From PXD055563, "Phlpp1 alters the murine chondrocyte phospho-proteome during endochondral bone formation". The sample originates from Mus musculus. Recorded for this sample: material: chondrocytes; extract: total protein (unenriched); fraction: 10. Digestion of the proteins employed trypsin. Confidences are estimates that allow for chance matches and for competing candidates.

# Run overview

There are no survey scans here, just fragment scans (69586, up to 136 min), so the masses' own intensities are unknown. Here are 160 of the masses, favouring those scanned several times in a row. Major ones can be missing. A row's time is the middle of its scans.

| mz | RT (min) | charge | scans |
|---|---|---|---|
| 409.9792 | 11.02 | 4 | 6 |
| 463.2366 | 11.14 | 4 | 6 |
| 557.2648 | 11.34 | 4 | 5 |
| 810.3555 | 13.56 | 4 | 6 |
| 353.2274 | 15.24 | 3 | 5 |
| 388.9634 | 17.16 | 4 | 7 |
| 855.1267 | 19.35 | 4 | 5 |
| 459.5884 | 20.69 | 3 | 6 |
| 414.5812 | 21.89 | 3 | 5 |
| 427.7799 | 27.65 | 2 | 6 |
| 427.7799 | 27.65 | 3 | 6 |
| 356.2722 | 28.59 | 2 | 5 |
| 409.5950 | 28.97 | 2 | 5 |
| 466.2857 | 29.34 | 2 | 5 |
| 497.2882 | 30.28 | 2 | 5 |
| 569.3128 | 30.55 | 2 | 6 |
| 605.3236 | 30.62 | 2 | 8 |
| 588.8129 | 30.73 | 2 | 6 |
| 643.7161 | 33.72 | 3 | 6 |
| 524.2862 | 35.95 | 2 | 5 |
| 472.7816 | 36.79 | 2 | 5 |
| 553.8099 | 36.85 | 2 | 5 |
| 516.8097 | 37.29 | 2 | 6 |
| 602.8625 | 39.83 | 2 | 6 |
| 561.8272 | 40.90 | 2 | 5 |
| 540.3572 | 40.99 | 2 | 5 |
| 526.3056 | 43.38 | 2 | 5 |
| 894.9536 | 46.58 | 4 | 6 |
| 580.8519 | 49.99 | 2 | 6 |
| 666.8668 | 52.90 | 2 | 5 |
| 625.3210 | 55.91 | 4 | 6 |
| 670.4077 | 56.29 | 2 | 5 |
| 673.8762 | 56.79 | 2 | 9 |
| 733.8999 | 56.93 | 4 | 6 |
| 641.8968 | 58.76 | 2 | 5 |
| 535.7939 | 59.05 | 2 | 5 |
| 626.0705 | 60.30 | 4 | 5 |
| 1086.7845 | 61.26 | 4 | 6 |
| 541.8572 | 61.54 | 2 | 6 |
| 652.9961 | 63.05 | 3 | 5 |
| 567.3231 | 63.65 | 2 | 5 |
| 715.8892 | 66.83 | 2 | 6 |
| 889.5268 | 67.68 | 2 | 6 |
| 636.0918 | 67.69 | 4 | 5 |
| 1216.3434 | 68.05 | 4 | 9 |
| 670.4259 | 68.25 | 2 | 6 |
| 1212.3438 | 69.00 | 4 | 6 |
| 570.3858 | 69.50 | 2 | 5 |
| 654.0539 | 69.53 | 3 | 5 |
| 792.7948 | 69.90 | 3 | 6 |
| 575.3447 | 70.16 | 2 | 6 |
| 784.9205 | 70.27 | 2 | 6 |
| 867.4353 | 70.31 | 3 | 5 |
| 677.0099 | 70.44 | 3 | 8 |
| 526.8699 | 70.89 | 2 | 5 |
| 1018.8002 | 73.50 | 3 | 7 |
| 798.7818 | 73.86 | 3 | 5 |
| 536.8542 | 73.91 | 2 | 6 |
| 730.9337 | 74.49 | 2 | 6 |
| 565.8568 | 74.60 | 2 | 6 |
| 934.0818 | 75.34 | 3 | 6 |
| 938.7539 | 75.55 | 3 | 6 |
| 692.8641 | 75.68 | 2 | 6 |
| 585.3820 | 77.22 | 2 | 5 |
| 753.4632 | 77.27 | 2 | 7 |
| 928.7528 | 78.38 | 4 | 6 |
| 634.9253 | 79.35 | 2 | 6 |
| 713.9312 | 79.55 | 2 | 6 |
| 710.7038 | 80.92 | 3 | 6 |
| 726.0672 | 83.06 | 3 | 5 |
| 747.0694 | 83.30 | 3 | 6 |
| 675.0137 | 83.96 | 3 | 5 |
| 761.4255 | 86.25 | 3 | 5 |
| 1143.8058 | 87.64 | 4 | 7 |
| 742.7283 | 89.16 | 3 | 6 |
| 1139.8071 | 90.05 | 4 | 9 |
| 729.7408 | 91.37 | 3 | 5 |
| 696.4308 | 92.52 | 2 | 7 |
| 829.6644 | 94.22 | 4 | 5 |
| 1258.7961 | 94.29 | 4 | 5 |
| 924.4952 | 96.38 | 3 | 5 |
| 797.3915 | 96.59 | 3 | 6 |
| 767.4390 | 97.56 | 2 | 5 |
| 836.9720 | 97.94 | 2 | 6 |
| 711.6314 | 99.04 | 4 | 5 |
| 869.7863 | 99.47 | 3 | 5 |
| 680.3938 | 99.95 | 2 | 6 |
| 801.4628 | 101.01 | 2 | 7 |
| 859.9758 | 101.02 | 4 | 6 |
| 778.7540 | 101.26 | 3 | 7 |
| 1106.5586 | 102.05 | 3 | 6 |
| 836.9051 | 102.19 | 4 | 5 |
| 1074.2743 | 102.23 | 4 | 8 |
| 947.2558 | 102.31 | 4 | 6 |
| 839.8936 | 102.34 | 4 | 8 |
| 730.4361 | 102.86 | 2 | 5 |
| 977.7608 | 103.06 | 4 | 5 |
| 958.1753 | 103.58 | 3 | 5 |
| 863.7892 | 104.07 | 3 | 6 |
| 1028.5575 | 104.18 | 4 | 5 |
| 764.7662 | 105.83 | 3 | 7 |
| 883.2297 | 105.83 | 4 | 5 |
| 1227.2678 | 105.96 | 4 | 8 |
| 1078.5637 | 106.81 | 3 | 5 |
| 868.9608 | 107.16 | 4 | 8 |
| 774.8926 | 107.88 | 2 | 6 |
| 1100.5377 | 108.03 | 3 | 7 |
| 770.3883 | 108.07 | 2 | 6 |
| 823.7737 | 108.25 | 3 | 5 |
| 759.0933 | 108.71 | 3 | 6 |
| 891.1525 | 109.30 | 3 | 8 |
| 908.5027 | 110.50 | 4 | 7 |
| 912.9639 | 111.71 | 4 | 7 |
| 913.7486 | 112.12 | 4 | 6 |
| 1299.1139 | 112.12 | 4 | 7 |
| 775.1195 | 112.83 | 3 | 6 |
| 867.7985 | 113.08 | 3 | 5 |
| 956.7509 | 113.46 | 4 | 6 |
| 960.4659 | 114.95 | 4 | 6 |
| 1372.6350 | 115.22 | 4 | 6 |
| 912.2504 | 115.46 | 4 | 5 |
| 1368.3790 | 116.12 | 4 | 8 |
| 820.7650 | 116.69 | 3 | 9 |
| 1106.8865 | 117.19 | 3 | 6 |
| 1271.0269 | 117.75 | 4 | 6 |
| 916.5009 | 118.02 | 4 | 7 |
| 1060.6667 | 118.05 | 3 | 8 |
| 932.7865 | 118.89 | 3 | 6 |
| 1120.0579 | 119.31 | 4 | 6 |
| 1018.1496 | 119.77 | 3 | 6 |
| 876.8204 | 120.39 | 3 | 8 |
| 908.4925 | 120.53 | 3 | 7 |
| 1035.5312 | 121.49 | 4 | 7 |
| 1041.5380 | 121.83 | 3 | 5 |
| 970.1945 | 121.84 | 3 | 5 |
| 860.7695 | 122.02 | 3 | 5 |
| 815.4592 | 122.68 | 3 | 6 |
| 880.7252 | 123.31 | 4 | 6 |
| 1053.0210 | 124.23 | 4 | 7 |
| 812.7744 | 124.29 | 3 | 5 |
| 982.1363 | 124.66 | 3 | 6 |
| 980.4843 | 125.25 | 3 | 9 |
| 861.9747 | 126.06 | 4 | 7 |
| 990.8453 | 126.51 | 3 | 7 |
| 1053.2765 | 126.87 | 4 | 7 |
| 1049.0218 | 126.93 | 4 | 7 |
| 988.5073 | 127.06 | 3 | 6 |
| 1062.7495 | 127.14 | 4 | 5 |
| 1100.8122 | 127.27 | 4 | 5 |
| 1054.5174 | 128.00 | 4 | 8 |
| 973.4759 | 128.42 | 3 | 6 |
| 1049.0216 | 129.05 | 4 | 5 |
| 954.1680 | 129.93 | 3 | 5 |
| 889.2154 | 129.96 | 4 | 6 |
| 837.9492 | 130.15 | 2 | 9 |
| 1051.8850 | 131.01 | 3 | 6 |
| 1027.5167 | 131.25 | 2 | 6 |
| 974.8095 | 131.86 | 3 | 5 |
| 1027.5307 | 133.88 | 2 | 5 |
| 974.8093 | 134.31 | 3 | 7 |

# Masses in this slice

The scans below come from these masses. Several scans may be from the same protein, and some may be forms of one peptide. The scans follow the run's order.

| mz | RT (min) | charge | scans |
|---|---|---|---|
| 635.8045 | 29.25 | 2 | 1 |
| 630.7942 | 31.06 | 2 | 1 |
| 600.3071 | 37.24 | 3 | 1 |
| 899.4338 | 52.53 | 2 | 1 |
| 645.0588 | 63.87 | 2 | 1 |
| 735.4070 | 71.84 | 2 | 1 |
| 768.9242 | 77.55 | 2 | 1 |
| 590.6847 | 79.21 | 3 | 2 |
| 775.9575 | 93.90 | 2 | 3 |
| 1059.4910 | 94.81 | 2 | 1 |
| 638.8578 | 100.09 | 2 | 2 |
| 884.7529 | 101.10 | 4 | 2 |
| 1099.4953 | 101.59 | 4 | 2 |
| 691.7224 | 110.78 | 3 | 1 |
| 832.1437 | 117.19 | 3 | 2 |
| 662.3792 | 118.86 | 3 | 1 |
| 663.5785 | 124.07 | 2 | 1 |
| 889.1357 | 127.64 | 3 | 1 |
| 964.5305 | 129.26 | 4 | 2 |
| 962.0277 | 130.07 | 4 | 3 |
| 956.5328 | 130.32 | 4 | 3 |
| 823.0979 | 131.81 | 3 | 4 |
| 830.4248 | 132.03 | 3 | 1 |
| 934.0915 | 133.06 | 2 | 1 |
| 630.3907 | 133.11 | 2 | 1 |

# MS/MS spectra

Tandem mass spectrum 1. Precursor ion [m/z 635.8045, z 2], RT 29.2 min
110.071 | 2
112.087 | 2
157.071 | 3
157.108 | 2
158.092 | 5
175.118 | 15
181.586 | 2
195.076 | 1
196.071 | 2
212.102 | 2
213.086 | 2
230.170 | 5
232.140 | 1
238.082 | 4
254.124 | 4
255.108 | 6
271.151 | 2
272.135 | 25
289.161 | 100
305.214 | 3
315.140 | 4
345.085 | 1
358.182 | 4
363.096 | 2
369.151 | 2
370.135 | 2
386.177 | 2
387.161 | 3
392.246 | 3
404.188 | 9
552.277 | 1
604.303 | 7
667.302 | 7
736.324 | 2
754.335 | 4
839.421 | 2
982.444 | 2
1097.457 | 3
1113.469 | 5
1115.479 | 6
Fragment matches: R-NH3 immonium = 112.087, y1-H2O = 157.108, y1-NH3 = 158.092, y1 = 175.118, y2-H2O = 271.151, y2-NH3 = 272.135, y2 = 289.161, intact tag = 305.214, C(+57.02)DS-H2O internal = 345.085, C(+57.02)DS internal = 363.096, y3-H2O = 386.177, y3-NH3 = 387.161, b1 = 392.246, y3 = 404.188, b2 = 552.277, y5 = 604.303, b3 = 667.302, b4-H2O = 736.324, b4 = 754.335, b6 = 982.444
Leading candidate: (+304.21)-SC(+57.02)DSLN(+0.98)NR
How sure: 99%
Competing matches: n/a
From: Thrombospondin-1 (Thbs1, P35441)

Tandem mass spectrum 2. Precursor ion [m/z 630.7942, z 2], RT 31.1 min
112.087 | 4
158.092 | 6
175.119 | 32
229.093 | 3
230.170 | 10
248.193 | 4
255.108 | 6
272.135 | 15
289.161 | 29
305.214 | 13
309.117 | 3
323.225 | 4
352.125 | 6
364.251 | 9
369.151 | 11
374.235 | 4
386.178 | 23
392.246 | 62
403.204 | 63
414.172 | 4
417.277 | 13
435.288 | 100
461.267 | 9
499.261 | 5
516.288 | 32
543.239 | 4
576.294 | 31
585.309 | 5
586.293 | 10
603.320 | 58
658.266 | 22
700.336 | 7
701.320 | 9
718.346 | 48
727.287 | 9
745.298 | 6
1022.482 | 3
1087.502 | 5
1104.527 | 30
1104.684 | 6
Compared with scan 1, the neutral mass is about 10.02 Da lighter. Recurring here: scan 1's b1, y1 and y2.
Fragment matches: R-NH3 immonium = 112.087, y1-NH3 = 158.092, y1 = 175.119, NN internal = 229.093, y2-NH3 = 272.135, y2 = 289.161, intact tag = 305.214, a1 = 364.251, y3-NH3 = 386.178, b1 = 392.246, y3 = 403.204, y4-NH3 = 499.261, y4 = 516.288, b2 = 543.239, y5-H2O = 585.309, y5-NH3 = 586.293, y5 = 603.320, b3 = 658.266, y6-H2O = 700.336, y6-NH3 = 701.320, y6 = 718.346, b4-H2O = 727.287, b4 = 745.298
Leading candidate: (+304.21)-SC(+47.98)DSLNNR
How sure: 90%
Competing matches: n/a
From: Thrombospondin-1 (Thbs1, P35441)

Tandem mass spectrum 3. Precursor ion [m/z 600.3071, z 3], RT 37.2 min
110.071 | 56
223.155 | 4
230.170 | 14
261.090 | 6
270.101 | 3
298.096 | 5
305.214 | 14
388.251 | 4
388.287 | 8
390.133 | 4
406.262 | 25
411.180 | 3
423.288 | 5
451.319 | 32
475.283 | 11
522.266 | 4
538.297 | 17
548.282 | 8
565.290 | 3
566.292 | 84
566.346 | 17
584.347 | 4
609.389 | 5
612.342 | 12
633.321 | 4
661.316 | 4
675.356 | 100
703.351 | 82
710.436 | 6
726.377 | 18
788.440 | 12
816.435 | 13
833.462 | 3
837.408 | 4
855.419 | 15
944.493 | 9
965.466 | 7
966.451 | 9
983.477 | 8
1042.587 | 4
Fragment matches: H immonium = 110.071, C(+57.02)H-CO internal = 270.101, C(+57.02)H internal = 298.096, intact tag = 305.214, b1 = 406.262, C(+57.02)HI internal = 411.180, y1 = 451.319, a2 = 538.297, b2-H2O = 548.282, b2 = 566.292, y2 = 566.346, a3 = 675.356, b3 = 703.351, y3 = 726.377, a4 = 788.440, b4 = 816.435, y4-H2O = 837.408, y4 = 855.419, b5 = 944.493, y5-H2O = 965.466, y5-NH3 = 966.451, y5 = 983.477
Leading candidate: (+304.21)-TC(+57.02)HIQEC(+57.02)DK(+304.21)
How sure: 99%
Competing matches: n/a
From: Thrombospondin-1 (Thbs1, P35441)

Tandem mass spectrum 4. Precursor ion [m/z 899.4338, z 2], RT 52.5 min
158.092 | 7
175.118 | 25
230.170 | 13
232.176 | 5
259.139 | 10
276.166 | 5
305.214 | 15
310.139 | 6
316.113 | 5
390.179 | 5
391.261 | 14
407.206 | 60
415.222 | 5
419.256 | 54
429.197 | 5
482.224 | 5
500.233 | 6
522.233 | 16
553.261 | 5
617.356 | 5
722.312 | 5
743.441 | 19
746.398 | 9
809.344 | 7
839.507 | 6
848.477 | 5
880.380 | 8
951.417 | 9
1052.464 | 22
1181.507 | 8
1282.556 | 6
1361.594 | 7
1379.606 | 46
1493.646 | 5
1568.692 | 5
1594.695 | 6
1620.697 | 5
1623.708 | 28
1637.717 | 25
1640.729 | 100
Fragment matches: y1-NH3 = 158.092, y1 = 175.118, y2-NH3 = 259.139, y2 = 276.166, intact tag = 305.214, AED internal = 316.113, y3-NH3 = 390.179, a1 = 391.261, y3 = 407.206, b1 = 419.256, PTET internal = 429.197, PTETA internal = 500.233, y4 = 522.233, b3 = 617.356, y6 = 722.312, b4 = 746.398, y7 = 809.344, y8 = 880.380, y9 = 951.417, y10 = 1052.464, y11 = 1181.507, y12 = 1282.556, y13-H2O = 1361.594, y13 = 1379.606
Leading candidate: (+304.21)-NPTETAASAEDMTR
How sure: 99%
Competing matches: n/a
From: SH3 domain-binding protein 1 (Sh3bp1, P55194)

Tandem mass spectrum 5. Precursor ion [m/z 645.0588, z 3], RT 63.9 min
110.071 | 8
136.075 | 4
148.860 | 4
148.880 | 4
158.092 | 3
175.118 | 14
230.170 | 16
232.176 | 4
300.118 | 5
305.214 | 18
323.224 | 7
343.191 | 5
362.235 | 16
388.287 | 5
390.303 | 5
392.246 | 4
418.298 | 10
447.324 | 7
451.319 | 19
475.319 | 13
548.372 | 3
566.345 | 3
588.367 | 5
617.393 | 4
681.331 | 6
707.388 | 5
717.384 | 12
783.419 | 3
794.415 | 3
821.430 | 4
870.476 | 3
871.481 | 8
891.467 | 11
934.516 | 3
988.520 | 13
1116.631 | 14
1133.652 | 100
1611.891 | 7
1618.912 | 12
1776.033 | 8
Fragment matches: intact tag = 305.214, b1 = 392.246, y1 = 451.319, y2 = 566.345, b4 = 707.388, b5 = 821.430, b6 = 934.516
Leading candidate: (+304.21)-SLSDNLK(+304.21)DK(+304.21) selected as M+1
How sure: 90%
Competing matches: n/a
From: Box C/D snoRNA protein 1 (Znhit6, Q3UFB2)

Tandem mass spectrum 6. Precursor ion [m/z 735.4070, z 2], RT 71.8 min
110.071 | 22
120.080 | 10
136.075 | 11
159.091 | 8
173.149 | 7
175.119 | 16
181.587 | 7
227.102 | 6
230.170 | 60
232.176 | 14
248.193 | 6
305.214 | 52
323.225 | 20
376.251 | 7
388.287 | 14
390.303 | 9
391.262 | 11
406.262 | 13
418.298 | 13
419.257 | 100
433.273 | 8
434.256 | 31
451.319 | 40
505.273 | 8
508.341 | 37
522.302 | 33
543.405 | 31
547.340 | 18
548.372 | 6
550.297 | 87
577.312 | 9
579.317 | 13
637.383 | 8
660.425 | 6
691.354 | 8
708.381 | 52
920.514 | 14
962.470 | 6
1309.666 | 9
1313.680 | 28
Fragment matches: W immonium = 159.091, PE internal = 227.102, intact tag = 305.214, a1 = 391.262, b1 = 419.257, y1 = 451.319, y2 = 508.341, a2 = 522.302, b2 = 550.297, y3 = 637.383, a3 = 708.381, y5 = 920.514, b5 = 962.470
Leading candidate: (+304.21)-NMWPEGK(+304.21)
How sure: 95%
Competing matches: n/a
From: Unconventional myosin-Id (Myo1d, Q5SYD0)

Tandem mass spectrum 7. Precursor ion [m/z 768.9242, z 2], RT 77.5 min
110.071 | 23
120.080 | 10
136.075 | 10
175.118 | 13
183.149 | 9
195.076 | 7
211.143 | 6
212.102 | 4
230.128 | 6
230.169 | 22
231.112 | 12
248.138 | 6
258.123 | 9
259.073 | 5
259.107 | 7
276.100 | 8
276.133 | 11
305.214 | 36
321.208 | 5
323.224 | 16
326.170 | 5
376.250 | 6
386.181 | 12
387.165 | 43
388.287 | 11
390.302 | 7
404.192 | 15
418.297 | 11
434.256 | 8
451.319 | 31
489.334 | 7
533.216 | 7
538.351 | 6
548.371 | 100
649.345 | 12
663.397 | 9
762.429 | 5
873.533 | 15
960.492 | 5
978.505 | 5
Fragment matches: F immonium = 120.080, IP-CO internal = 183.149, IP internal = 211.143, a2 = 248.138, b2-H2O = 258.123, b2-NH3 = 259.107, QM(+15.99) internal = 276.100, b2 = 276.133, intact tag = 305.214, PLD internal = 326.170, b3-H2O = 386.181, b3-NH3 = 387.165, b3 = 404.192, y1 = 451.319, b4-H2O = 533.216, y2 = 548.371, y3 = 663.397, y5 = 873.533
Leading candidate: QFQM(+15.99)IPLDPK(+304.21)
How sure: 99%
Competing matches: n/a
From: a variant or close relative of Thrombospondin-1 (Thbs1, P35441)

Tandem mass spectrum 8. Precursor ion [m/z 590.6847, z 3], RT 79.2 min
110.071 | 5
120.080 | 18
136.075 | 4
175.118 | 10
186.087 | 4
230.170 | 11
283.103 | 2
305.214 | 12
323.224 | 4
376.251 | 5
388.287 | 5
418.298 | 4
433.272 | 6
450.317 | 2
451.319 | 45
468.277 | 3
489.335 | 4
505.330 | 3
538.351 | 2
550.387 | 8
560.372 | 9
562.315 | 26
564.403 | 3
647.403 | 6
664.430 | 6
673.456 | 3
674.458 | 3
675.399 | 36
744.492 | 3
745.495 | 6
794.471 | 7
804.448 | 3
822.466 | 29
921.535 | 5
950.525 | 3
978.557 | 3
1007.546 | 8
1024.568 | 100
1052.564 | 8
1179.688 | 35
Fragment matches: F immonium = 120.080, GQ internal = 186.087, intact tag = 305.214, b1 = 433.272, y1 = 451.319, y2 = 550.387, b2 = 562.315, a3 = 647.403, y3 = 664.430, b3 = 675.399, a4 = 794.471, b4 = 822.466, b5 = 921.535, b6 = 978.557
Leading candidate: (+304.21)-QELFVGQNVK(+304.21)
How sure: 99%
Competing matches: n/a
From: Box C/D snoRNA protein 1 (Znhit6, Q3UFB2)

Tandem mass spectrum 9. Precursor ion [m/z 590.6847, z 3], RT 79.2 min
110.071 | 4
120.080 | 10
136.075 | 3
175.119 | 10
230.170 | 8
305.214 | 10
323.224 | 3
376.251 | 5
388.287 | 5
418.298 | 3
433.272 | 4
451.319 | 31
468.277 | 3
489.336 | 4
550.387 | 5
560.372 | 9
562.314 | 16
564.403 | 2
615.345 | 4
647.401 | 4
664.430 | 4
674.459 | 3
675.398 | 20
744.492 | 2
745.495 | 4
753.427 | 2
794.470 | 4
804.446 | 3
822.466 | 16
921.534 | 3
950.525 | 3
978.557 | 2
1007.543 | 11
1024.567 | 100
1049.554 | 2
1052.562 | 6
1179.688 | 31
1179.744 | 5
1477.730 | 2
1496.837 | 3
The same precursor as scan 8 and at about the same time. The peaks in common include that scan's b2, b3, b4, b5, b6, y1, y2 and y3.
Fragment matches: F immonium = 120.080, intact tag = 305.214, b1 = 433.272, y1 = 451.319, y2 = 550.387, b2 = 562.314, a3 = 647.401, y3 = 664.430, b3 = 675.398, a4 = 794.470, b4 = 822.466, b5 = 921.534, b6 = 978.557
Leading candidate: (+304.21)-QELFVGQNVK(+304.21)
How sure: 99%
Competing matches: n/a
From: Box C/D snoRNA protein 1 (Znhit6, Q3UFB2)

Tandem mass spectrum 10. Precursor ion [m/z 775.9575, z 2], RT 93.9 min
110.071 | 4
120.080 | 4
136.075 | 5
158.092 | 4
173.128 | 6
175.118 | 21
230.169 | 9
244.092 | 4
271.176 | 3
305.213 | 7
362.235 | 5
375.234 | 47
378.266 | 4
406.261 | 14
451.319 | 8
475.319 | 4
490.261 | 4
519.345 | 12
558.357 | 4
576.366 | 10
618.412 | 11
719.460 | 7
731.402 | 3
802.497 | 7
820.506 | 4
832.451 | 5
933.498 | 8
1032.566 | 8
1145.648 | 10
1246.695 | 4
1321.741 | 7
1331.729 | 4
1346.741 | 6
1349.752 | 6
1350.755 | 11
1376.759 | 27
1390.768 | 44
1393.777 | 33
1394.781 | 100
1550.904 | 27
Fragment matches: y1-NH3 = 158.092, y1 = 175.118, y2-NH3 = 271.176, intact tag = 305.213, y3 = 375.234, a1 = 378.266, b1 = 406.261, y4 = 490.261, b2 = 519.345, b3 = 618.412, b4 = 719.460, y6 = 731.402, b5-H2O = 802.497, b5 = 820.506, y7 = 832.451, y8 = 933.498, y9 = 1032.566, y10 = 1145.648, precursor = 1550.904
Leading candidate: (+304.21)-TIVTTLQDSIR
How sure: 99%
Competing matches: n/a
From: Thrombospondin-1 (Thbs1, P35441)

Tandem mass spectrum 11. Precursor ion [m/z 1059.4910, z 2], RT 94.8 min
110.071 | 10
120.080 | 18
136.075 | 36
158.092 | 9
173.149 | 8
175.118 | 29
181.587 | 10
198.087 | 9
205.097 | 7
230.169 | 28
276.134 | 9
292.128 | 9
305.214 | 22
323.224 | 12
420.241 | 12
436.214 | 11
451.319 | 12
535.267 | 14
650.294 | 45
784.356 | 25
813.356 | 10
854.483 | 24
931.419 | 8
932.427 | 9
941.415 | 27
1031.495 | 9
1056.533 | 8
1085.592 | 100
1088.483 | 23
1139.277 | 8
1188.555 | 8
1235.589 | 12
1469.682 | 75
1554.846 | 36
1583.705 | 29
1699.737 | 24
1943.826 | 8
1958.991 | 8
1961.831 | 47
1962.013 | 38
Fragment matches: F immonium = 120.080, Y immonium = 136.075, y1-NH3 = 158.092, y1 = 175.118, AGF internal = 276.134, YAG internal = 292.128, intact tag = 305.214, b1 = 420.241, y4 = 436.214, b2 = 535.267, b3 = 650.294, y7 = 784.356, b4 = 813.356, y8 = 931.419, y8 13C = 932.427, b6 = 941.415, b7 = 1088.483, y14 = 1583.705
Leading candidate: (+304.21)-DDDYAGFVFGYQSSSR
How sure: 99%
Competing matches: n/a
From: Thrombospondin-1 (Thbs1, P35441) (or a close relative)

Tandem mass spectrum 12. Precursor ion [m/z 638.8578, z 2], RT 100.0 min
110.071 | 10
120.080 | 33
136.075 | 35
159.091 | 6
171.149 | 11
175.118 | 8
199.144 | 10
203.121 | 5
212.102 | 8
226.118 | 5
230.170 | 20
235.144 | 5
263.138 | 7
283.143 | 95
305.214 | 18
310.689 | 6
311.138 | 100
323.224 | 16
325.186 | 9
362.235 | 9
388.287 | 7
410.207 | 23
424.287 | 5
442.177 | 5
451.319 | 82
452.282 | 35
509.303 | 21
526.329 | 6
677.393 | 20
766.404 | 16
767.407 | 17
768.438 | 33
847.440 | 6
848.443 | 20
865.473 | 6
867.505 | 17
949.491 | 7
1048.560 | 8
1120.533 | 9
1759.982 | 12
Fragment matches: F immonium = 120.080, Y immonium = 136.075, W immonium = 159.091, VV-CO internal = 171.149, VV internal = 199.144, YV-CO internal = 235.144, YV internal = 263.138, a2 = 283.143, intact tag = 305.214, b2 = 311.138, b3 = 410.207, y1 = 451.319, y3 = 768.438, y4 = 867.505
Leading candidate: FYVVMWK(+304.21)
How sure: 90%
Competing matches: n/a
From: Thrombospondin-1 (Thbs1, P35441) (or a close relative)

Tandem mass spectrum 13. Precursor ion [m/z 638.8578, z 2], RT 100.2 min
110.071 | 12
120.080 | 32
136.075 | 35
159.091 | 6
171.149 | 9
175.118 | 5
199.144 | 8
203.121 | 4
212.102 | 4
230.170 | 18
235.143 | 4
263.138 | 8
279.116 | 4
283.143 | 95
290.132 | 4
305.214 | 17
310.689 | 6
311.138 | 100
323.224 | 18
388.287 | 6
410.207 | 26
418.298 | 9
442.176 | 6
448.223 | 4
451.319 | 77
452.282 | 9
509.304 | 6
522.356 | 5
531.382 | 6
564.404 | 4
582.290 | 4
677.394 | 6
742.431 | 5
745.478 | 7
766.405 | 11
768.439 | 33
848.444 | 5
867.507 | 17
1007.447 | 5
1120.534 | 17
The same precursor as scan 12 and at about the same time. Shared peaks include that scan's b2, b3, y1, y3 and y4.
Fragment matches: F immonium = 120.080, Y immonium = 136.075, W immonium = 159.091, VV-CO internal = 171.149, VV internal = 199.144, YV-CO internal = 235.143, YV internal = 263.138, a2 = 283.143, intact tag = 305.214, b2 = 311.138, b3 = 410.207, y1 = 451.319, y3 = 768.439, y4 = 867.507
Leading candidate: FYVVMWK(+304.21)
How sure: 85%
Competing matches: n/a
From: Thrombospondin-1 (Thbs1, P35441) (or a close relative)

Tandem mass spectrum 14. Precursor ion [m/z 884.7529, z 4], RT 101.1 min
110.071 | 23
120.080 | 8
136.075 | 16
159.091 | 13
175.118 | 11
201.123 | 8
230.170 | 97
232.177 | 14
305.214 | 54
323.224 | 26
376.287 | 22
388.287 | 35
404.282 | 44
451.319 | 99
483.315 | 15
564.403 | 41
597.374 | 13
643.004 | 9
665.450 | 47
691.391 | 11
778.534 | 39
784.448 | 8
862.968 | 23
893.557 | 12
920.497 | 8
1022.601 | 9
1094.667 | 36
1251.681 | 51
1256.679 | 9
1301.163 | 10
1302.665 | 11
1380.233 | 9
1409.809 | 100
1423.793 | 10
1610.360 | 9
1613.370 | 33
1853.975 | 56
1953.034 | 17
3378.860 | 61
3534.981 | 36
Fragment matches: W immonium = 159.091, VT internal = 201.123, intact tag = 305.214, a1 = 376.287, b1 = 404.282, y1 = 451.319, b3++ = 483.315, y2 = 564.403, b5++ = 597.374, y3 = 665.450, K(+304.21)EE internal = 691.391, y4 = 778.534, b9++ = 862.968, y5 = 893.557, y6 = 1022.601, b4 = 1094.667, b7 = 1409.809, b10 = 1853.975, b11 = 1953.034
Leading candidate: (+304.21)-VK(+304.21)EEVTDWEEVK(+304.21)EEDLTIK(+304.21)
How sure: 99%
Competing matches: n/a
From: Box C/D snoRNA protein 1 (Znhit6, Q3UFB2)

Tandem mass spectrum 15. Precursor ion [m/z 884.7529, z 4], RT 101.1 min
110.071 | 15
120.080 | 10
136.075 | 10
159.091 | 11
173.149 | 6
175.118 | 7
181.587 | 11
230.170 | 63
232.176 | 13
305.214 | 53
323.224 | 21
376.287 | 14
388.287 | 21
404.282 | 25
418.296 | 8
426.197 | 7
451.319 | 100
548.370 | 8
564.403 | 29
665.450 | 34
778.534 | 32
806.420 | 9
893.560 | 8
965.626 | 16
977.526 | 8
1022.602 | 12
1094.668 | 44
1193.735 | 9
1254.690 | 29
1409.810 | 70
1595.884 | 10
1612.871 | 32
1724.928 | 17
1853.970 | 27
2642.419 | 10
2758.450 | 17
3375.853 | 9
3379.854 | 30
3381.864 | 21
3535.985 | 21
Same precursor as scan 14 and at about the same time. Shared peaks include scan 14's b7, b10, y1, y2, y3, y4, y5 and y6.
Fragment matches: W immonium = 159.091, intact tag = 305.214, a1 = 376.287, b1 = 404.282, y1 = 451.319, y2 = 564.403, y3 = 665.450, y4 = 778.534, K(+304.21)EED internal = 806.420, y5 = 893.560, b3 = 965.626, y6 = 1022.602, b4 = 1094.668, b5 = 1193.735, b7 = 1409.810, b8 = 1595.884, b9 = 1724.928, b10 = 1853.970, b15 = 2758.450, precursor = 3535.985
Leading candidate: (+304.21)-VK(+304.21)EEVTDWEEVK(+304.21)EEDLTIK(+304.21)
How sure: 99%
Competing matches: n/a
From: Box C/D snoRNA protein 1 (Znhit6, Q3UFB2)

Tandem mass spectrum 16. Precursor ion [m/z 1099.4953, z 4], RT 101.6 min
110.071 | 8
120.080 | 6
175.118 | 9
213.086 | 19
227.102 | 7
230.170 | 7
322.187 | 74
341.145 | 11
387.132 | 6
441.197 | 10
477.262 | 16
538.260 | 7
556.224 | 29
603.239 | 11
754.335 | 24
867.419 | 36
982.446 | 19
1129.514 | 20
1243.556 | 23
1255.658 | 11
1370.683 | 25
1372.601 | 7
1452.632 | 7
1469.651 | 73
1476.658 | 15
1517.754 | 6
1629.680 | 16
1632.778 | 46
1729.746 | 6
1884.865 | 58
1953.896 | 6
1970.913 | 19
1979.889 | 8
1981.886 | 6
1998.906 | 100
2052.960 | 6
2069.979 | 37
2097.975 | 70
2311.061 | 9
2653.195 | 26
Fragment matches: H immonium = 110.071, F immonium = 120.080, y1 = 175.118, PD internal = 213.086, PE internal = 227.102, y2 = 322.187, PEN internal = 341.145, C(+57.02)PE internal = 387.132, PDID internal = 441.197, b2 = 477.262, y4 = 538.260, PDIDD internal = 556.224, PENFD internal = 603.239, y6 = 754.335, y7 = 867.419, y8 = 982.446, y9 = 1129.514, y10 = 1243.556, b6 = 1255.658, b7 = 1370.683, y11 = 1372.601, y12-NH3 = 1452.632, y12 = 1469.651, b8 = 1517.754, y13 = 1629.680, b9 = 1632.778, b11 = 1884.865, a12 = 1970.913, b29++ = 1979.889, b12-NH3 = 1981.886, b12 = 1998.906, a13 = 2069.979, b13 = 2097.975, b18 = 2653.195
Leading candidate: (+304.21)-GDAC(+57.02)K(+304.21)DDFDHDNVPDIDDIC(+57.02)PENFDISETDFR
How sure: 99%
Competing matches: n/a
From: Thrombospondin-1 (Thbs1, P35441)

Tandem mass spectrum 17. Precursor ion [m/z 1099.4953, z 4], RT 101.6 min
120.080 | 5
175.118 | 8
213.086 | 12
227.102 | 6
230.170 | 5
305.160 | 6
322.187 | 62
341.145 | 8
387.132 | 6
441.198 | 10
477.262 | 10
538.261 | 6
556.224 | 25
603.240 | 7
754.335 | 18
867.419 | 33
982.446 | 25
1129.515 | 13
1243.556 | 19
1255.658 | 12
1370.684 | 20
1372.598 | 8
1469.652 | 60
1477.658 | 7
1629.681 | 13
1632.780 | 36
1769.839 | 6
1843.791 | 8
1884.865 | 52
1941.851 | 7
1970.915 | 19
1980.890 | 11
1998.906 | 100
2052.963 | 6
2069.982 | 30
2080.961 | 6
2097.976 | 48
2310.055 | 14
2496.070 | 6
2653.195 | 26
The same precursor as scan 16 and at about the same time. Shared peaks include scan 16's y6, y7, y8, y9, y10, y11, y12 and y13.
Fragment matches: F immonium = 120.080, y1 = 175.118, PD internal = 213.086, PE internal = 227.102, y2-NH3 = 305.160, y2 = 322.187, PEN internal = 341.145, C(+57.02)PE internal = 387.132, PDID internal = 441.198, b2 = 477.262, y4 = 538.261, PDIDD internal = 556.224, PENFD internal = 603.240, y6 = 754.335, y7 = 867.419, y8 = 982.446, y9 = 1129.515, y10 = 1243.556, b6 = 1255.658, b7 = 1370.684, y11 = 1372.598, y12 = 1469.652, y13 = 1629.681, b9 = 1632.780, b10 = 1769.839, b11 = 1884.865, a12 = 1970.915, b12-H2O = 1980.890, b12 = 1998.906, a13 = 2069.982, b13-NH3 = 2080.961, b13 = 2097.976, b15 = 2310.055, b18 = 2653.195
Leading candidate: (+304.21)-GDAC(+57.02)K(+304.21)DDFDHDNVPDIDDIC(+57.02)PENFDISETDFR
How sure: 99%
Competing matches: n/a
From: Thrombospondin-1 (Thbs1, P35441)

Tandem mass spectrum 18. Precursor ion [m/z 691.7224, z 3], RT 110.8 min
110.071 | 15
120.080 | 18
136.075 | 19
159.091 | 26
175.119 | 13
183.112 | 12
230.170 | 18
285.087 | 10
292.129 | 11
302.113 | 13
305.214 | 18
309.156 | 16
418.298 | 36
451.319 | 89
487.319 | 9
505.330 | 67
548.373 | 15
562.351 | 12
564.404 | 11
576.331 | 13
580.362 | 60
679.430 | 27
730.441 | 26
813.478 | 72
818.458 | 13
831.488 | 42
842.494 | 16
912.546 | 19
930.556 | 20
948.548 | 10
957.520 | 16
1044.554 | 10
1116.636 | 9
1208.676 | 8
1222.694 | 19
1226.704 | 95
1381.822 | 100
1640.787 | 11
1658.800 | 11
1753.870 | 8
Fragment matches: Y immonium = 136.075, W immonium = 159.091, WD internal = 302.113, intact tag = 305.214, b1 = 418.298, y1 = 451.319, b2-H2O = 487.319, b2 = 505.330, y2-H2O = 562.351, y2 = 580.362, y3 = 679.430, b4 = 730.441, b5-H2O = 813.478, b5 = 831.488, y4 = 842.494, b6-H2O = 912.546, b6 = 930.556, y5 = 957.520, b7 = 1116.636
Leading candidate: (+304.21)-ISPQTVWDYVEK(+304.21)
How sure: 99%
Competing matches: n/a
From: PHD finger protein 3 (Phf3, B2RQG2)

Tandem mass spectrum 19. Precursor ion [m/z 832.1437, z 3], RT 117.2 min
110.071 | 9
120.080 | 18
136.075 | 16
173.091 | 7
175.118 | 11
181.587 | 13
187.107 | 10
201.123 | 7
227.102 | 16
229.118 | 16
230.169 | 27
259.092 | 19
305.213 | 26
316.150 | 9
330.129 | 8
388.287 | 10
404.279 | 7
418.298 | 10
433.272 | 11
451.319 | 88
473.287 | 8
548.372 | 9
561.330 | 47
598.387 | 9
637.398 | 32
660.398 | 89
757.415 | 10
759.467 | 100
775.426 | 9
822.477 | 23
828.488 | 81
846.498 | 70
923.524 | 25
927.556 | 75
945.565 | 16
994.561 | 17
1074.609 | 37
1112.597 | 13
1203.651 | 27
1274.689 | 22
Fragment matches: AT internal = 173.091, VS internal = 187.107, VE-CO internal = 201.123, VE internal = 229.118, EE internal = 259.092, intact tag = 305.213, SVE internal = 316.150, EEA internal = 330.129, b1 = 433.272, y1 = 451.319, b2 = 561.330, y2 = 637.398, b3 = 660.398, b4 = 759.467, y11++ = 775.426, y4 = 822.477, b5-H2O = 828.488, b5 = 846.498, y5 = 923.524, b6-H2O = 927.556, b6 = 945.565, y6 = 994.561, b7 = 1074.609, b8 = 1203.651, b9 = 1274.689
Leading candidate: (+304.21)-QQVVSVEEALLATGQWK(+304.21)
How sure: 99%
Competing matches: n/a
From: Thrombospondin-1 (Thbs1, P35441)

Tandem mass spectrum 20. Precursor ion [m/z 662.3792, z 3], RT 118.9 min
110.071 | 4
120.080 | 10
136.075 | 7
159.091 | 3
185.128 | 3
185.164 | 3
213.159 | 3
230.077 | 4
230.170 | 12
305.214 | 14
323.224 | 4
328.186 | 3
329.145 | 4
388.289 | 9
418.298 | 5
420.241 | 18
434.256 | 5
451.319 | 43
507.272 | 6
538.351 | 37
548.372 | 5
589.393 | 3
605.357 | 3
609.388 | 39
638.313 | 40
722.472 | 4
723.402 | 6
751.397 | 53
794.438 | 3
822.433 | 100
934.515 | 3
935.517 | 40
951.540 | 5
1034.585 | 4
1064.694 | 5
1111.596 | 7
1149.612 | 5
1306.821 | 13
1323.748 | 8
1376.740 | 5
Fragment matches: IA internal = 185.128, LV-CO internal = 185.164, LV internal = 213.159, DN internal = 230.077, intact tag = 305.214, LVD internal = 328.186, VDN internal = 329.145, b1 = 420.241, y1 = 451.319, b2 = 507.272, y2 = 538.351, y3 = 609.388, b3 = 638.313, y4 = 722.472, a4 = 723.402, b4 = 751.397, a5 = 794.438, b5 = 822.433, y6-NH3 = 934.515, b6 = 935.517, y6 = 951.540, b7 = 1034.585, b8 = 1149.612, b10 = 1376.740
Leading candidate: (+304.21)-N(+0.98)SMIALVDNLASK(+304.21)
How sure: 99%
Competing matches: n/a
From: Unconventional myosin-Id (Myo1d, Q5SYD0)

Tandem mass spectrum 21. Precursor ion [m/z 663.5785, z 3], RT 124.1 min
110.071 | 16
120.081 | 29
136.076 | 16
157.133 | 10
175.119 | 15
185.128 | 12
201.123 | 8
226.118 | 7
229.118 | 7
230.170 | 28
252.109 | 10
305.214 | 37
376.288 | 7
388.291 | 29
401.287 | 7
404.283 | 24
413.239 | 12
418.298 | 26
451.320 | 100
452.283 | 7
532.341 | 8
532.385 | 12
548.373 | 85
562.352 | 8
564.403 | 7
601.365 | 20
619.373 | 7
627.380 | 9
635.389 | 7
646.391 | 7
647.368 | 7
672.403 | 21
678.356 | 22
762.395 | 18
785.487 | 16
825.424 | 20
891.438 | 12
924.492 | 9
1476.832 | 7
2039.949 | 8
Fragment matches: nothing assigned
Leading candidate: unknown

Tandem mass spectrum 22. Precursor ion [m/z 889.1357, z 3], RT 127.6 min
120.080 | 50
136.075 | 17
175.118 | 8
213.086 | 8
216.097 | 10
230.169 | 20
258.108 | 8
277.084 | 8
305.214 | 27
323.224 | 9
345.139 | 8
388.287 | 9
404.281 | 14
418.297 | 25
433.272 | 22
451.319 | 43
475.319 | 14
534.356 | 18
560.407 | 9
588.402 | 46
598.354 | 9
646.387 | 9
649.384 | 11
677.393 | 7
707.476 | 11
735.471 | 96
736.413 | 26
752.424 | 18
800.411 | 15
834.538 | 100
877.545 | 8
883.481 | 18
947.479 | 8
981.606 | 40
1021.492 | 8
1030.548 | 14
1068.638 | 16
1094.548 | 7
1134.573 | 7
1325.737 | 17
Fragment matches: F immonium = 120.080, SQ internal = 216.097, QE internal = 258.108, EM(+15.99) internal = 277.084, intact tag = 305.214, SQE internal = 345.139, b1 = 418.297, y1 = 451.319, b2 = 475.319, y2-CH4SO = 534.356, a3 = 560.407, b3 = 588.402, y2 = 598.354, y3-CH4SO = 649.384, a4 = 707.476, b4 = 735.471, y4-CH4SO = 736.413, y4 = 800.411, b5 = 834.538, y5-CH4SO = 883.481, y5 = 947.479, b6 = 981.606, y6-CH4SO = 1030.548, b7 = 1068.638, y6 = 1094.548, b9 = 1325.737
Leading candidate: (+304.21)-LGLFVFSQEM(+15.99)VFFSDM(+15.99)K(+304.21)
How sure: 99%
Competing matches: n/a
From: Thrombospondin-1 (Thbs1, P35441)

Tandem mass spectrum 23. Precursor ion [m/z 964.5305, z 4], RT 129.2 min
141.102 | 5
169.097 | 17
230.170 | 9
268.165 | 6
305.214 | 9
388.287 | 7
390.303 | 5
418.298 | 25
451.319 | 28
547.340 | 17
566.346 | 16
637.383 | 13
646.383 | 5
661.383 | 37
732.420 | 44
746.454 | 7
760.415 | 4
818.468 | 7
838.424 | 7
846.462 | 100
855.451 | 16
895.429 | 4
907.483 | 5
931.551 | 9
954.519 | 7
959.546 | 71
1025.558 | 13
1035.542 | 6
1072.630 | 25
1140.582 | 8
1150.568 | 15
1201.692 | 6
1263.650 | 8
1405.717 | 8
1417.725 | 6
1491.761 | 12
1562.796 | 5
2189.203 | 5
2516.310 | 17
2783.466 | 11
Fragment matches: PA-CO internal = 141.102, PA internal = 169.097, PAV internal = 268.165, intact tag = 305.214, a1 = 390.303, b1 = 418.298, y1 = 451.319, b2 = 547.340, y2 = 566.346, y3 = 637.383, b3 = 661.383, b4 = 732.420, PDDK(+304.21) internal = 760.415, a5 = 818.468, y4-NH3 = 838.424, b5 = 846.462, y4 = 855.451, PDDK(+304.21)F internal = 907.483, a6 = 931.551, y5 = 954.519, b6 = 959.546, y6 = 1025.558, PDDK(+304.21)FQ internal = 1035.542, b7 = 1072.630, y7 = 1140.582, y13 = 2189.203, y16 = 2516.310, y19 = 2783.466
Leading candidate: (+304.21)-IENANLIPAVPDDK(+304.21)FQDLLDAVW(+31.99)ADK(+304.21)
How sure: 90%
Competing matches: n/a
From: Thrombospondin-1 (Thbs1, P35441)

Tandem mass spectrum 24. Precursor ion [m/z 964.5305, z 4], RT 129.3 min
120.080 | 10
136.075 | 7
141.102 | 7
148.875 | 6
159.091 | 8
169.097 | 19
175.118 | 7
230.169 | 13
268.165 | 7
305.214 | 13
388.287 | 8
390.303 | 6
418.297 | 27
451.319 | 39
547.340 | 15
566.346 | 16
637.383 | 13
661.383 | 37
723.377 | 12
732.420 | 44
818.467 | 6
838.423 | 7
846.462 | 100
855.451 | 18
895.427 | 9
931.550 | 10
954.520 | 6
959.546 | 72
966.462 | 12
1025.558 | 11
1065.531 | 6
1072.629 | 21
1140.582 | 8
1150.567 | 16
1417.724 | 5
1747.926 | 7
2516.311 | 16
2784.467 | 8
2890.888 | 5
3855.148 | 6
Same precursor as scan 23 and at about the same time. The peaks in common include that scan's y1, y2, y3, y4, y5, y6, y7 and y16.
Fragment matches: F immonium = 120.080, PA-CO internal = 141.102, W immonium = 159.091, PA internal = 169.097, PAV internal = 268.165, intact tag = 305.214, a1 = 390.303, b1 = 418.297, y1 = 451.319, b2 = 547.340, y2 = 566.346, y3 = 637.383, b3 = 661.383, b4 = 732.420, a5 = 818.467, y4-NH3 = 838.423, b5 = 846.462, y4 = 855.451, a6 = 931.550, y5 = 954.520, b6 = 959.546, y6 = 1025.558, b7 = 1072.629, y7 = 1140.582, y16 = 2516.311
Leading candidate: (+304.21)-IENANLIPAVPDDK(+304.21)FQDLLDAVW(+31.99)ADK(+304.21)
How sure: 90%
Competing matches: n/a
From: Thrombospondin-1 (Thbs1, P35441)

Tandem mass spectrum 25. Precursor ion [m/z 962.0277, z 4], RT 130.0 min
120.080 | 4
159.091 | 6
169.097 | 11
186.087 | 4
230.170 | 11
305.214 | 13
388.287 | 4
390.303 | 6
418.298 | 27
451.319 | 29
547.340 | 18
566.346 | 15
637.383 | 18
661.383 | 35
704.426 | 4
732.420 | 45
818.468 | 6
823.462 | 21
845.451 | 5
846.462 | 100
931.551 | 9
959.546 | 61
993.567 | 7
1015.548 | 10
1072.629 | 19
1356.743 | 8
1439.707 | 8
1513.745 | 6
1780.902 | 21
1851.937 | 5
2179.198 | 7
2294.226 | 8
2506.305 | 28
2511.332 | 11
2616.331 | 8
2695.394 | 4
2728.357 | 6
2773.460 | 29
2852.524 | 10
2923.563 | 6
Against scan 23, this peptide measures about 10.01 Da lighter. Recurring here: scan 23's b3, b4, b5, b6, b7, y1, y2 and y3. Shifted by that mass: scan 23's y13 to 2179.198, y16 to 2506.305, y19 to 2773.460.
Fragment matches: F immonium = 120.080, W immonium = 159.091, PA internal = 169.097, NA internal = 186.087, intact tag = 305.214, a1 = 390.303, b1 = 418.298, y1 = 451.319, b2 = 547.340, y2 = 566.346, y3 = 637.383, b3 = 661.383, a4 = 704.426, b4 = 732.420, a5 = 818.468, y4 = 823.462, b5 = 846.462, a6 = 931.551, b6 = 959.546, y6 = 993.567, b7 = 1072.629, y9 = 1356.743, y13 = 2179.198, y14 = 2294.226, y16 = 2506.305, y19 = 2773.460, b20 = 2852.524, b21 = 2923.563
Leading candidate: (+304.21)-IENANLIPAVPDDK(+304.21)FQDLLDAVWADK(+304.21) + a sodium ion in place of a proton (+21.982 Da) (site open)
How sure: 90%
Competing matches: n/a
From: Thrombospondin-1 (Thbs1, P35441)

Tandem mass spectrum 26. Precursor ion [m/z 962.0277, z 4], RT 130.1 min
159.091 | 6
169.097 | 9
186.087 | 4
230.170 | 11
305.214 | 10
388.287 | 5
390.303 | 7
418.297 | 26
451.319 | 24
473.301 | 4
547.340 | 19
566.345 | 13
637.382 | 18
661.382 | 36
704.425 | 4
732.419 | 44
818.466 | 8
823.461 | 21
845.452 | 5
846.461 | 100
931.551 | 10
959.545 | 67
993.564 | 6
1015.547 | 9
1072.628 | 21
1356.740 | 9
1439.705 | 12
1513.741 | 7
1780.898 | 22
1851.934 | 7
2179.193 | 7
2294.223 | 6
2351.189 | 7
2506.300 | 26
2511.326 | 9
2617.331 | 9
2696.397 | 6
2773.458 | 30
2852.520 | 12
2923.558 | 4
Same precursor as scan 25 and at about the same time. A modification may sit on another residue here, which would move the fragments between the two sites. Shared peaks include scan 25's y2, y3, y4, y6, y13, y14, y16 and y19.
Fragment matches: W immonium = 159.091, PA internal = 169.097, NA internal = 186.087, intact tag = 305.214, a1 = 390.303, b1 = 418.297, y1 = 451.319, b2 = 547.340, y2 = 566.345, y3 = 637.382, b3 = 661.382, a4 = 704.425, b4 = 732.419, a5 = 818.466, y4 = 823.461, b5 = 846.461, a6 = 931.551, b6 = 959.545, y6 = 993.564, b7 = 1072.628, y13 = 2179.193, y14 = 2294.223, y16 = 2506.300, b17 = 2511.326, y19 = 2773.458, b20 = 2852.520, b21 = 2923.558
Leading candidate: (+304.21)-IENANLIPAVPDDK(+304.21)FQDLLDAVWADK(+304.21) and a sodium ion in place of a proton (+21.982 Da), position not fixed by the fragments
How sure: 90%
Competing matches: n/a
From: Thrombospondin-1 (Thbs1, P35441)

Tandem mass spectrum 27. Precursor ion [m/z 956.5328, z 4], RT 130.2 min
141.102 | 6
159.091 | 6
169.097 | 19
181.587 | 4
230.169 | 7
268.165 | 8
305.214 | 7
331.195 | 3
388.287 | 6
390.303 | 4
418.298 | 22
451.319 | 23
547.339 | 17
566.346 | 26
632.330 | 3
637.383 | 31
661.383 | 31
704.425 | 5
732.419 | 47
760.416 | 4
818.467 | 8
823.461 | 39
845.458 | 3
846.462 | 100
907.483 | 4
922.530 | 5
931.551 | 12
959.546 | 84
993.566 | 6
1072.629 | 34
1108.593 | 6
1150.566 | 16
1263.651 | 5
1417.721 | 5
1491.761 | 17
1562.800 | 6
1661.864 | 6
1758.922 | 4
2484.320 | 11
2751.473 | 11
Compared with scan 25, the neutral mass is about 21.98 Da lighter. Shared peaks include that scan's b5, b6, b7, y1, y2, y3, y4 and y6. Moved by the same mass: scan 25's y16 to 2484.320, y19 to 2751.473.
Fragment matches: PA-CO internal = 141.102, W immonium = 159.091, PA internal = 169.097, PAV internal = 268.165, intact tag = 305.214, a1 = 390.303, b1 = 418.298, y1 = 451.319, b2 = 547.339, y2 = 566.346, y3 = 637.383, b3 = 661.383, a4 = 704.425, b4 = 732.419, PDDK(+304.21) internal = 760.416, a5 = 818.467, y4 = 823.461, b5 = 846.462, PDDK(+304.21)F internal = 907.483, y5 = 922.530, a6 = 931.551, b6 = 959.546, y6 = 993.566, b7 = 1072.629, y7 = 1108.593, y16 = 2484.320, y19 = 2751.473
Leading candidate: (+304.21)-IENANLIPAVPDDK(+304.21)FQDLLDAVWADK(+304.21)
How sure: 99%
Competing matches: n/a
From: Thrombospondin-1 (Thbs1, P35441)

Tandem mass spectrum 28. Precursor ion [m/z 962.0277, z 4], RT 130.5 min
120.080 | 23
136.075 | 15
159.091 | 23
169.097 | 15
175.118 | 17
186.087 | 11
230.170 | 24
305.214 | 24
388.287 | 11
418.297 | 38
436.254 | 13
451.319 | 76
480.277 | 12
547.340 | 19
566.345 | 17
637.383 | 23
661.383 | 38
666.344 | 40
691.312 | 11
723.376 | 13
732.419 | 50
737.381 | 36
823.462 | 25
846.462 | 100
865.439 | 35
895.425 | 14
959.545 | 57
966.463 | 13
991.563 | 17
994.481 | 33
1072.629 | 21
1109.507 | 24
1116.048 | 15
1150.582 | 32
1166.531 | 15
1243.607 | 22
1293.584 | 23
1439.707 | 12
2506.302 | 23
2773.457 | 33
Fragment matches: F immonium = 120.080, W immonium = 159.091, PA internal = 169.097, NA internal = 186.087, intact tag = 305.214, b1 = 418.297, y1 = 451.319, b2 = 547.340, y2 = 566.345, y3 = 637.383, b3 = 661.383, b4 = 732.419, y4 = 823.462, b5 = 846.462, y12-NH3++ = 865.439, b6 = 959.545, b7 = 1072.629, y16 = 2506.302, y19 = 2773.457
Leading candidate: (+304.21)-IENANLIPAVPDDK(+304.21)FQDLLDAVWADK(+304.21) + a sodium ion in place of a proton (+21.982 Da) (site open)
How sure: 40%
Competing matches: n/a
From: Thrombospondin-1 (Thbs1, P35441), if the peptide is right

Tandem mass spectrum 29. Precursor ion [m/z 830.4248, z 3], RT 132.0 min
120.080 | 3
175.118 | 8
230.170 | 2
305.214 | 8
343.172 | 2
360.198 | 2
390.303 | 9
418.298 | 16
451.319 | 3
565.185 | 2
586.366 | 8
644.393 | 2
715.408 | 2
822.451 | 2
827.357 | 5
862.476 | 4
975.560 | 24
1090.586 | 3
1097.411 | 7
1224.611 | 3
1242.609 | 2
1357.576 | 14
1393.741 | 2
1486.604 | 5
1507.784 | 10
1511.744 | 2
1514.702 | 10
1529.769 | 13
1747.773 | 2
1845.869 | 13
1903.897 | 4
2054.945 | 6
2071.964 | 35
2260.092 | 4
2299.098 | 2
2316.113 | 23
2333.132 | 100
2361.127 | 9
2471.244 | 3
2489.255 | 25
Fragment matches: F immonium = 120.080, y1 = 175.118, intact tag = 305.214, y4-NH3 = 343.172, y4 = 360.198, a1 = 390.303, b1 = 418.298, PESGGD(+21.98) internal = 565.185, y6 = 586.366, b3 = 644.393, y7 = 715.408, y8 = 862.476, y9 = 975.560, y10 = 1090.586, y13 = 1393.741, y14 = 1507.784, b12 = 1514.702, y18 = 1845.869, b15 = 1903.897, y20-NH3 = 2054.945, y20 = 2071.964, precursor = 2489.255
Leading candidate: (+304.21)-IPESGGDNGVFDIFELIGGAR, carrying a sodium ion in place of a proton (+21.982 Da) at an undetermined site
How sure: 90%
Competing matches: n/a
From: Thrombospondin-1 (Thbs1, P35441)

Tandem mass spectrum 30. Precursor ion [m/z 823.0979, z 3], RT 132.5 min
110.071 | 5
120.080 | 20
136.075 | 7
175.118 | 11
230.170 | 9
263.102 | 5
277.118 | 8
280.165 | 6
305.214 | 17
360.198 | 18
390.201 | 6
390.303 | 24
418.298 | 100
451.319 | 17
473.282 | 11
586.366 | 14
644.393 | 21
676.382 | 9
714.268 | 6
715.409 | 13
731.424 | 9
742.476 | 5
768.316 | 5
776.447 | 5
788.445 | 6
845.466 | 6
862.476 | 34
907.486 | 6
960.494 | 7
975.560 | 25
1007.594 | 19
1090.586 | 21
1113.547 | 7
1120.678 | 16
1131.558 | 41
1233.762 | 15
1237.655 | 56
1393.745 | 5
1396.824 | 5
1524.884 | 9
Relative to scan 29, this peptide measures about 21.98 Da lighter. Shared peaks include scan 29's y1, y4, y6, y7, y8, y9, y10 and y13.
Fragment matches: F immonium = 120.080, y1 = 175.118, FD internal = 263.102, FE internal = 277.118, intact tag = 305.214, y4 = 360.198, IFE internal = 390.201, a1 = 390.303, b1 = 418.298, y5 = 473.282, y6 = 586.366, b3 = 644.393, y7 = 715.409, b4 = 731.424, b5 = 788.445, b6 = 845.466, y8 = 862.476, b7 = 960.494, y9 = 975.560, y10 = 1090.586, b9-H2O = 1113.547, b9 = 1131.558, y11 = 1237.655, y13 = 1393.745
Leading candidate: (+304.21)-IPESGGDNGVFDIFELIGGAR
How sure: 99%
Competing matches: n/a
From: Thrombospondin-1 (Thbs1, P35441)

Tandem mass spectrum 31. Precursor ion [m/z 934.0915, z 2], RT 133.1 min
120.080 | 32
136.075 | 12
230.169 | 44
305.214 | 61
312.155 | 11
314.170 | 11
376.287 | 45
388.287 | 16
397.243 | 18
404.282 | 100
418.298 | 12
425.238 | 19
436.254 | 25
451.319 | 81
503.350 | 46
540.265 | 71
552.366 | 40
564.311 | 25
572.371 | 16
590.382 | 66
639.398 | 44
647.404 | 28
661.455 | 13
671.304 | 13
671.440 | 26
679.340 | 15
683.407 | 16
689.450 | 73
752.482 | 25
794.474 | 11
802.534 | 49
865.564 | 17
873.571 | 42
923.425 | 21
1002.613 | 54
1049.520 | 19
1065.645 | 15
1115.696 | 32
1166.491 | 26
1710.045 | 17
Fragment matches: intact tag = 305.214, IAE internal = 314.170, a1 = 376.287, b1 = 404.282, y1 = 451.319, b2 = 503.350, y2 = 552.366, b3-H2O = 572.371, b3 = 590.382, y3 = 639.398, a4 = 661.455, b4-H2O = 671.440, b4 = 689.450, y4 = 752.482, b5 = 802.534, y5 = 865.564, b6 = 873.571, b7 = 1002.613, y7 = 1065.645, b8 = 1115.696
Leading candidate: (+304.21)-VVSVIAELLSTK(+304.21)
How sure: 99%
Competing matches: n/a
From: Unconventional myosin-Id (Myo1d, Q5SYD0)

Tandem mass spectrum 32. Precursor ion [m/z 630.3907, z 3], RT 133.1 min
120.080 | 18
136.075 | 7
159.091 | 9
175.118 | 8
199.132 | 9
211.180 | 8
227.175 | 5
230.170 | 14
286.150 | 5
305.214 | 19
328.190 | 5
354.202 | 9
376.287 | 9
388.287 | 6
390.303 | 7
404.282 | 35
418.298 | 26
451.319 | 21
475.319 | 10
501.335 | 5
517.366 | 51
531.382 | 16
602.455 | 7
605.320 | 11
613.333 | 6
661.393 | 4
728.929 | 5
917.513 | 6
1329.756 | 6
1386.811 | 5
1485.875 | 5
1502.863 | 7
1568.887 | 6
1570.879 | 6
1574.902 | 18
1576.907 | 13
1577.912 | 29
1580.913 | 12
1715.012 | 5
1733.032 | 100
Fragment matches: nothing assigned
Leading candidate: no peptide assigned

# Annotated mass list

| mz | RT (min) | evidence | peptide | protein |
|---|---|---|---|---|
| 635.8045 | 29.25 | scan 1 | (+304.21)-SC(+57.02)DSLN(+0.98)NR | Thbs1 |
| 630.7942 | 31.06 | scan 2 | (+304.21)-SC(+47.98)DSLNNR | Thbs1 |
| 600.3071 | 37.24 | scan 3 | (+304.21)-TC(+57.02)HIQEC(+57.02)DK(+304.21) | Thbs1 |
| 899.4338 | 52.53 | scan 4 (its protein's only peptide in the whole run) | (+304.21)-NPTETAASAEDMTR | Sh3bp1 (rests on one peptide) |
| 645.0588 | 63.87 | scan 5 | (+304.21)-SLSDNLK(+304.21)DK(+304.21) selected as M+1 | Znhit6 |
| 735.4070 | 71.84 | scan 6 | (+304.21)-NMWPEGK(+304.21) | Myo1d |
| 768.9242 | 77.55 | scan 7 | QFQM(+15.99)IPLDPK(+304.21) | a variant or close relative of Thbs1 |
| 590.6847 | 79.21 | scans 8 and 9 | (+304.21)-QELFVGQNVK(+304.21) | Znhit6 |
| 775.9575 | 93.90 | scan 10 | (+304.21)-TIVTTLQDSIR | Thbs1 |
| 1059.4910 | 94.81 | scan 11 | (+304.21)-DDDYAGFVFGYQSSSR | Thbs1 (or a close relative) |
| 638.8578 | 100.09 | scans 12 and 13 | FYVVMWK(+304.21) | Thbs1 (or a close relative) |
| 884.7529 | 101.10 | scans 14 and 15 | (+304.21)-VK(+304.21)EEVTDWEEVK(+304.21)EEDLTIK(+304.21) | Znhit6 |
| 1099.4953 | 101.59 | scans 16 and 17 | (+304.21)-GDAC(+57.02)K(+304.21)DDFDHDNVPDIDDIC(+57.02)PENFDISETDFR | Thbs1 |
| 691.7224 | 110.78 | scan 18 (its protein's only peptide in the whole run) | (+304.21)-ISPQTVWDYVEK(+304.21) | Phf3 (rests on one peptide) |
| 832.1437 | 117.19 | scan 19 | (+304.21)-QQVVSVEEALLATGQWK(+304.21) | Thbs1 |
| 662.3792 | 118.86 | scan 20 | (+304.21)-N(+0.98)SMIALVDNLASK(+304.21) | Myo1d |
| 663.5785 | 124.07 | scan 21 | unknown | - |
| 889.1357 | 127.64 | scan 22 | (+304.21)-LGLFVFSQEM(+15.99)VFFSDM(+15.99)K(+304.21) | Thbs1 |
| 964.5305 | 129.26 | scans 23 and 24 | (+304.21)-IENANLIPAVPDDK(+304.21)FQDLLDAVW(+31.99)ADK(+304.21) | Thbs1 |
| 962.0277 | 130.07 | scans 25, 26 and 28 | (+304.21)-IENANLIPAVPDDK(+304.21)FQDLLDAVWADK(+304.21), carrying a sodium ion in place of a proton (+21.982 Da) at an undetermined site | Thbs1 |
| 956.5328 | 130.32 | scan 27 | (+304.21)-IENANLIPAVPDDK(+304.21)FQDLLDAVWADK(+304.21) | Thbs1 |
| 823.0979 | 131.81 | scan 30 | (+304.21)-IPESGGDNGVFDIFELIGGAR | Thbs1 |
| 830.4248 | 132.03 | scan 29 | (+304.21)-IPESGGDNGVFDIFELIGGAR with a sodium ion in place of a proton (+21.982 Da); the site is not settled | Thbs1 |
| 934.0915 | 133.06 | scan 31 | (+304.21)-VVSVIAELLSTK(+304.21) | Myo1d |
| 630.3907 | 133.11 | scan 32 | unknown | - |

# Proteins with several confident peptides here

- Scans 1, 2, 3, 7, 10, 11, 12, 13, 16, 17, 19, 22, 23, 24, 25, 26, 27, 29 and 30: 11 peptides of Thrombospondin-1 (Thbs1, P35441) or of its close relatives. Scan 28 may belong here too.
- Scans 5, 8, 9, 14 and 15: 3 peptides of Box C/D snoRNA protein 1 (Znhit6, Q3UFB2). These scans cover residues 136-164 and 416-424 of its 460 residues.
- Scans 6, 20 and 31: 3 peptides of Unconventional myosin-Id (Myo1d, Q5SYD0). These scans cover residues 296-307, 545-551 and 570-582 of its 1006 residues.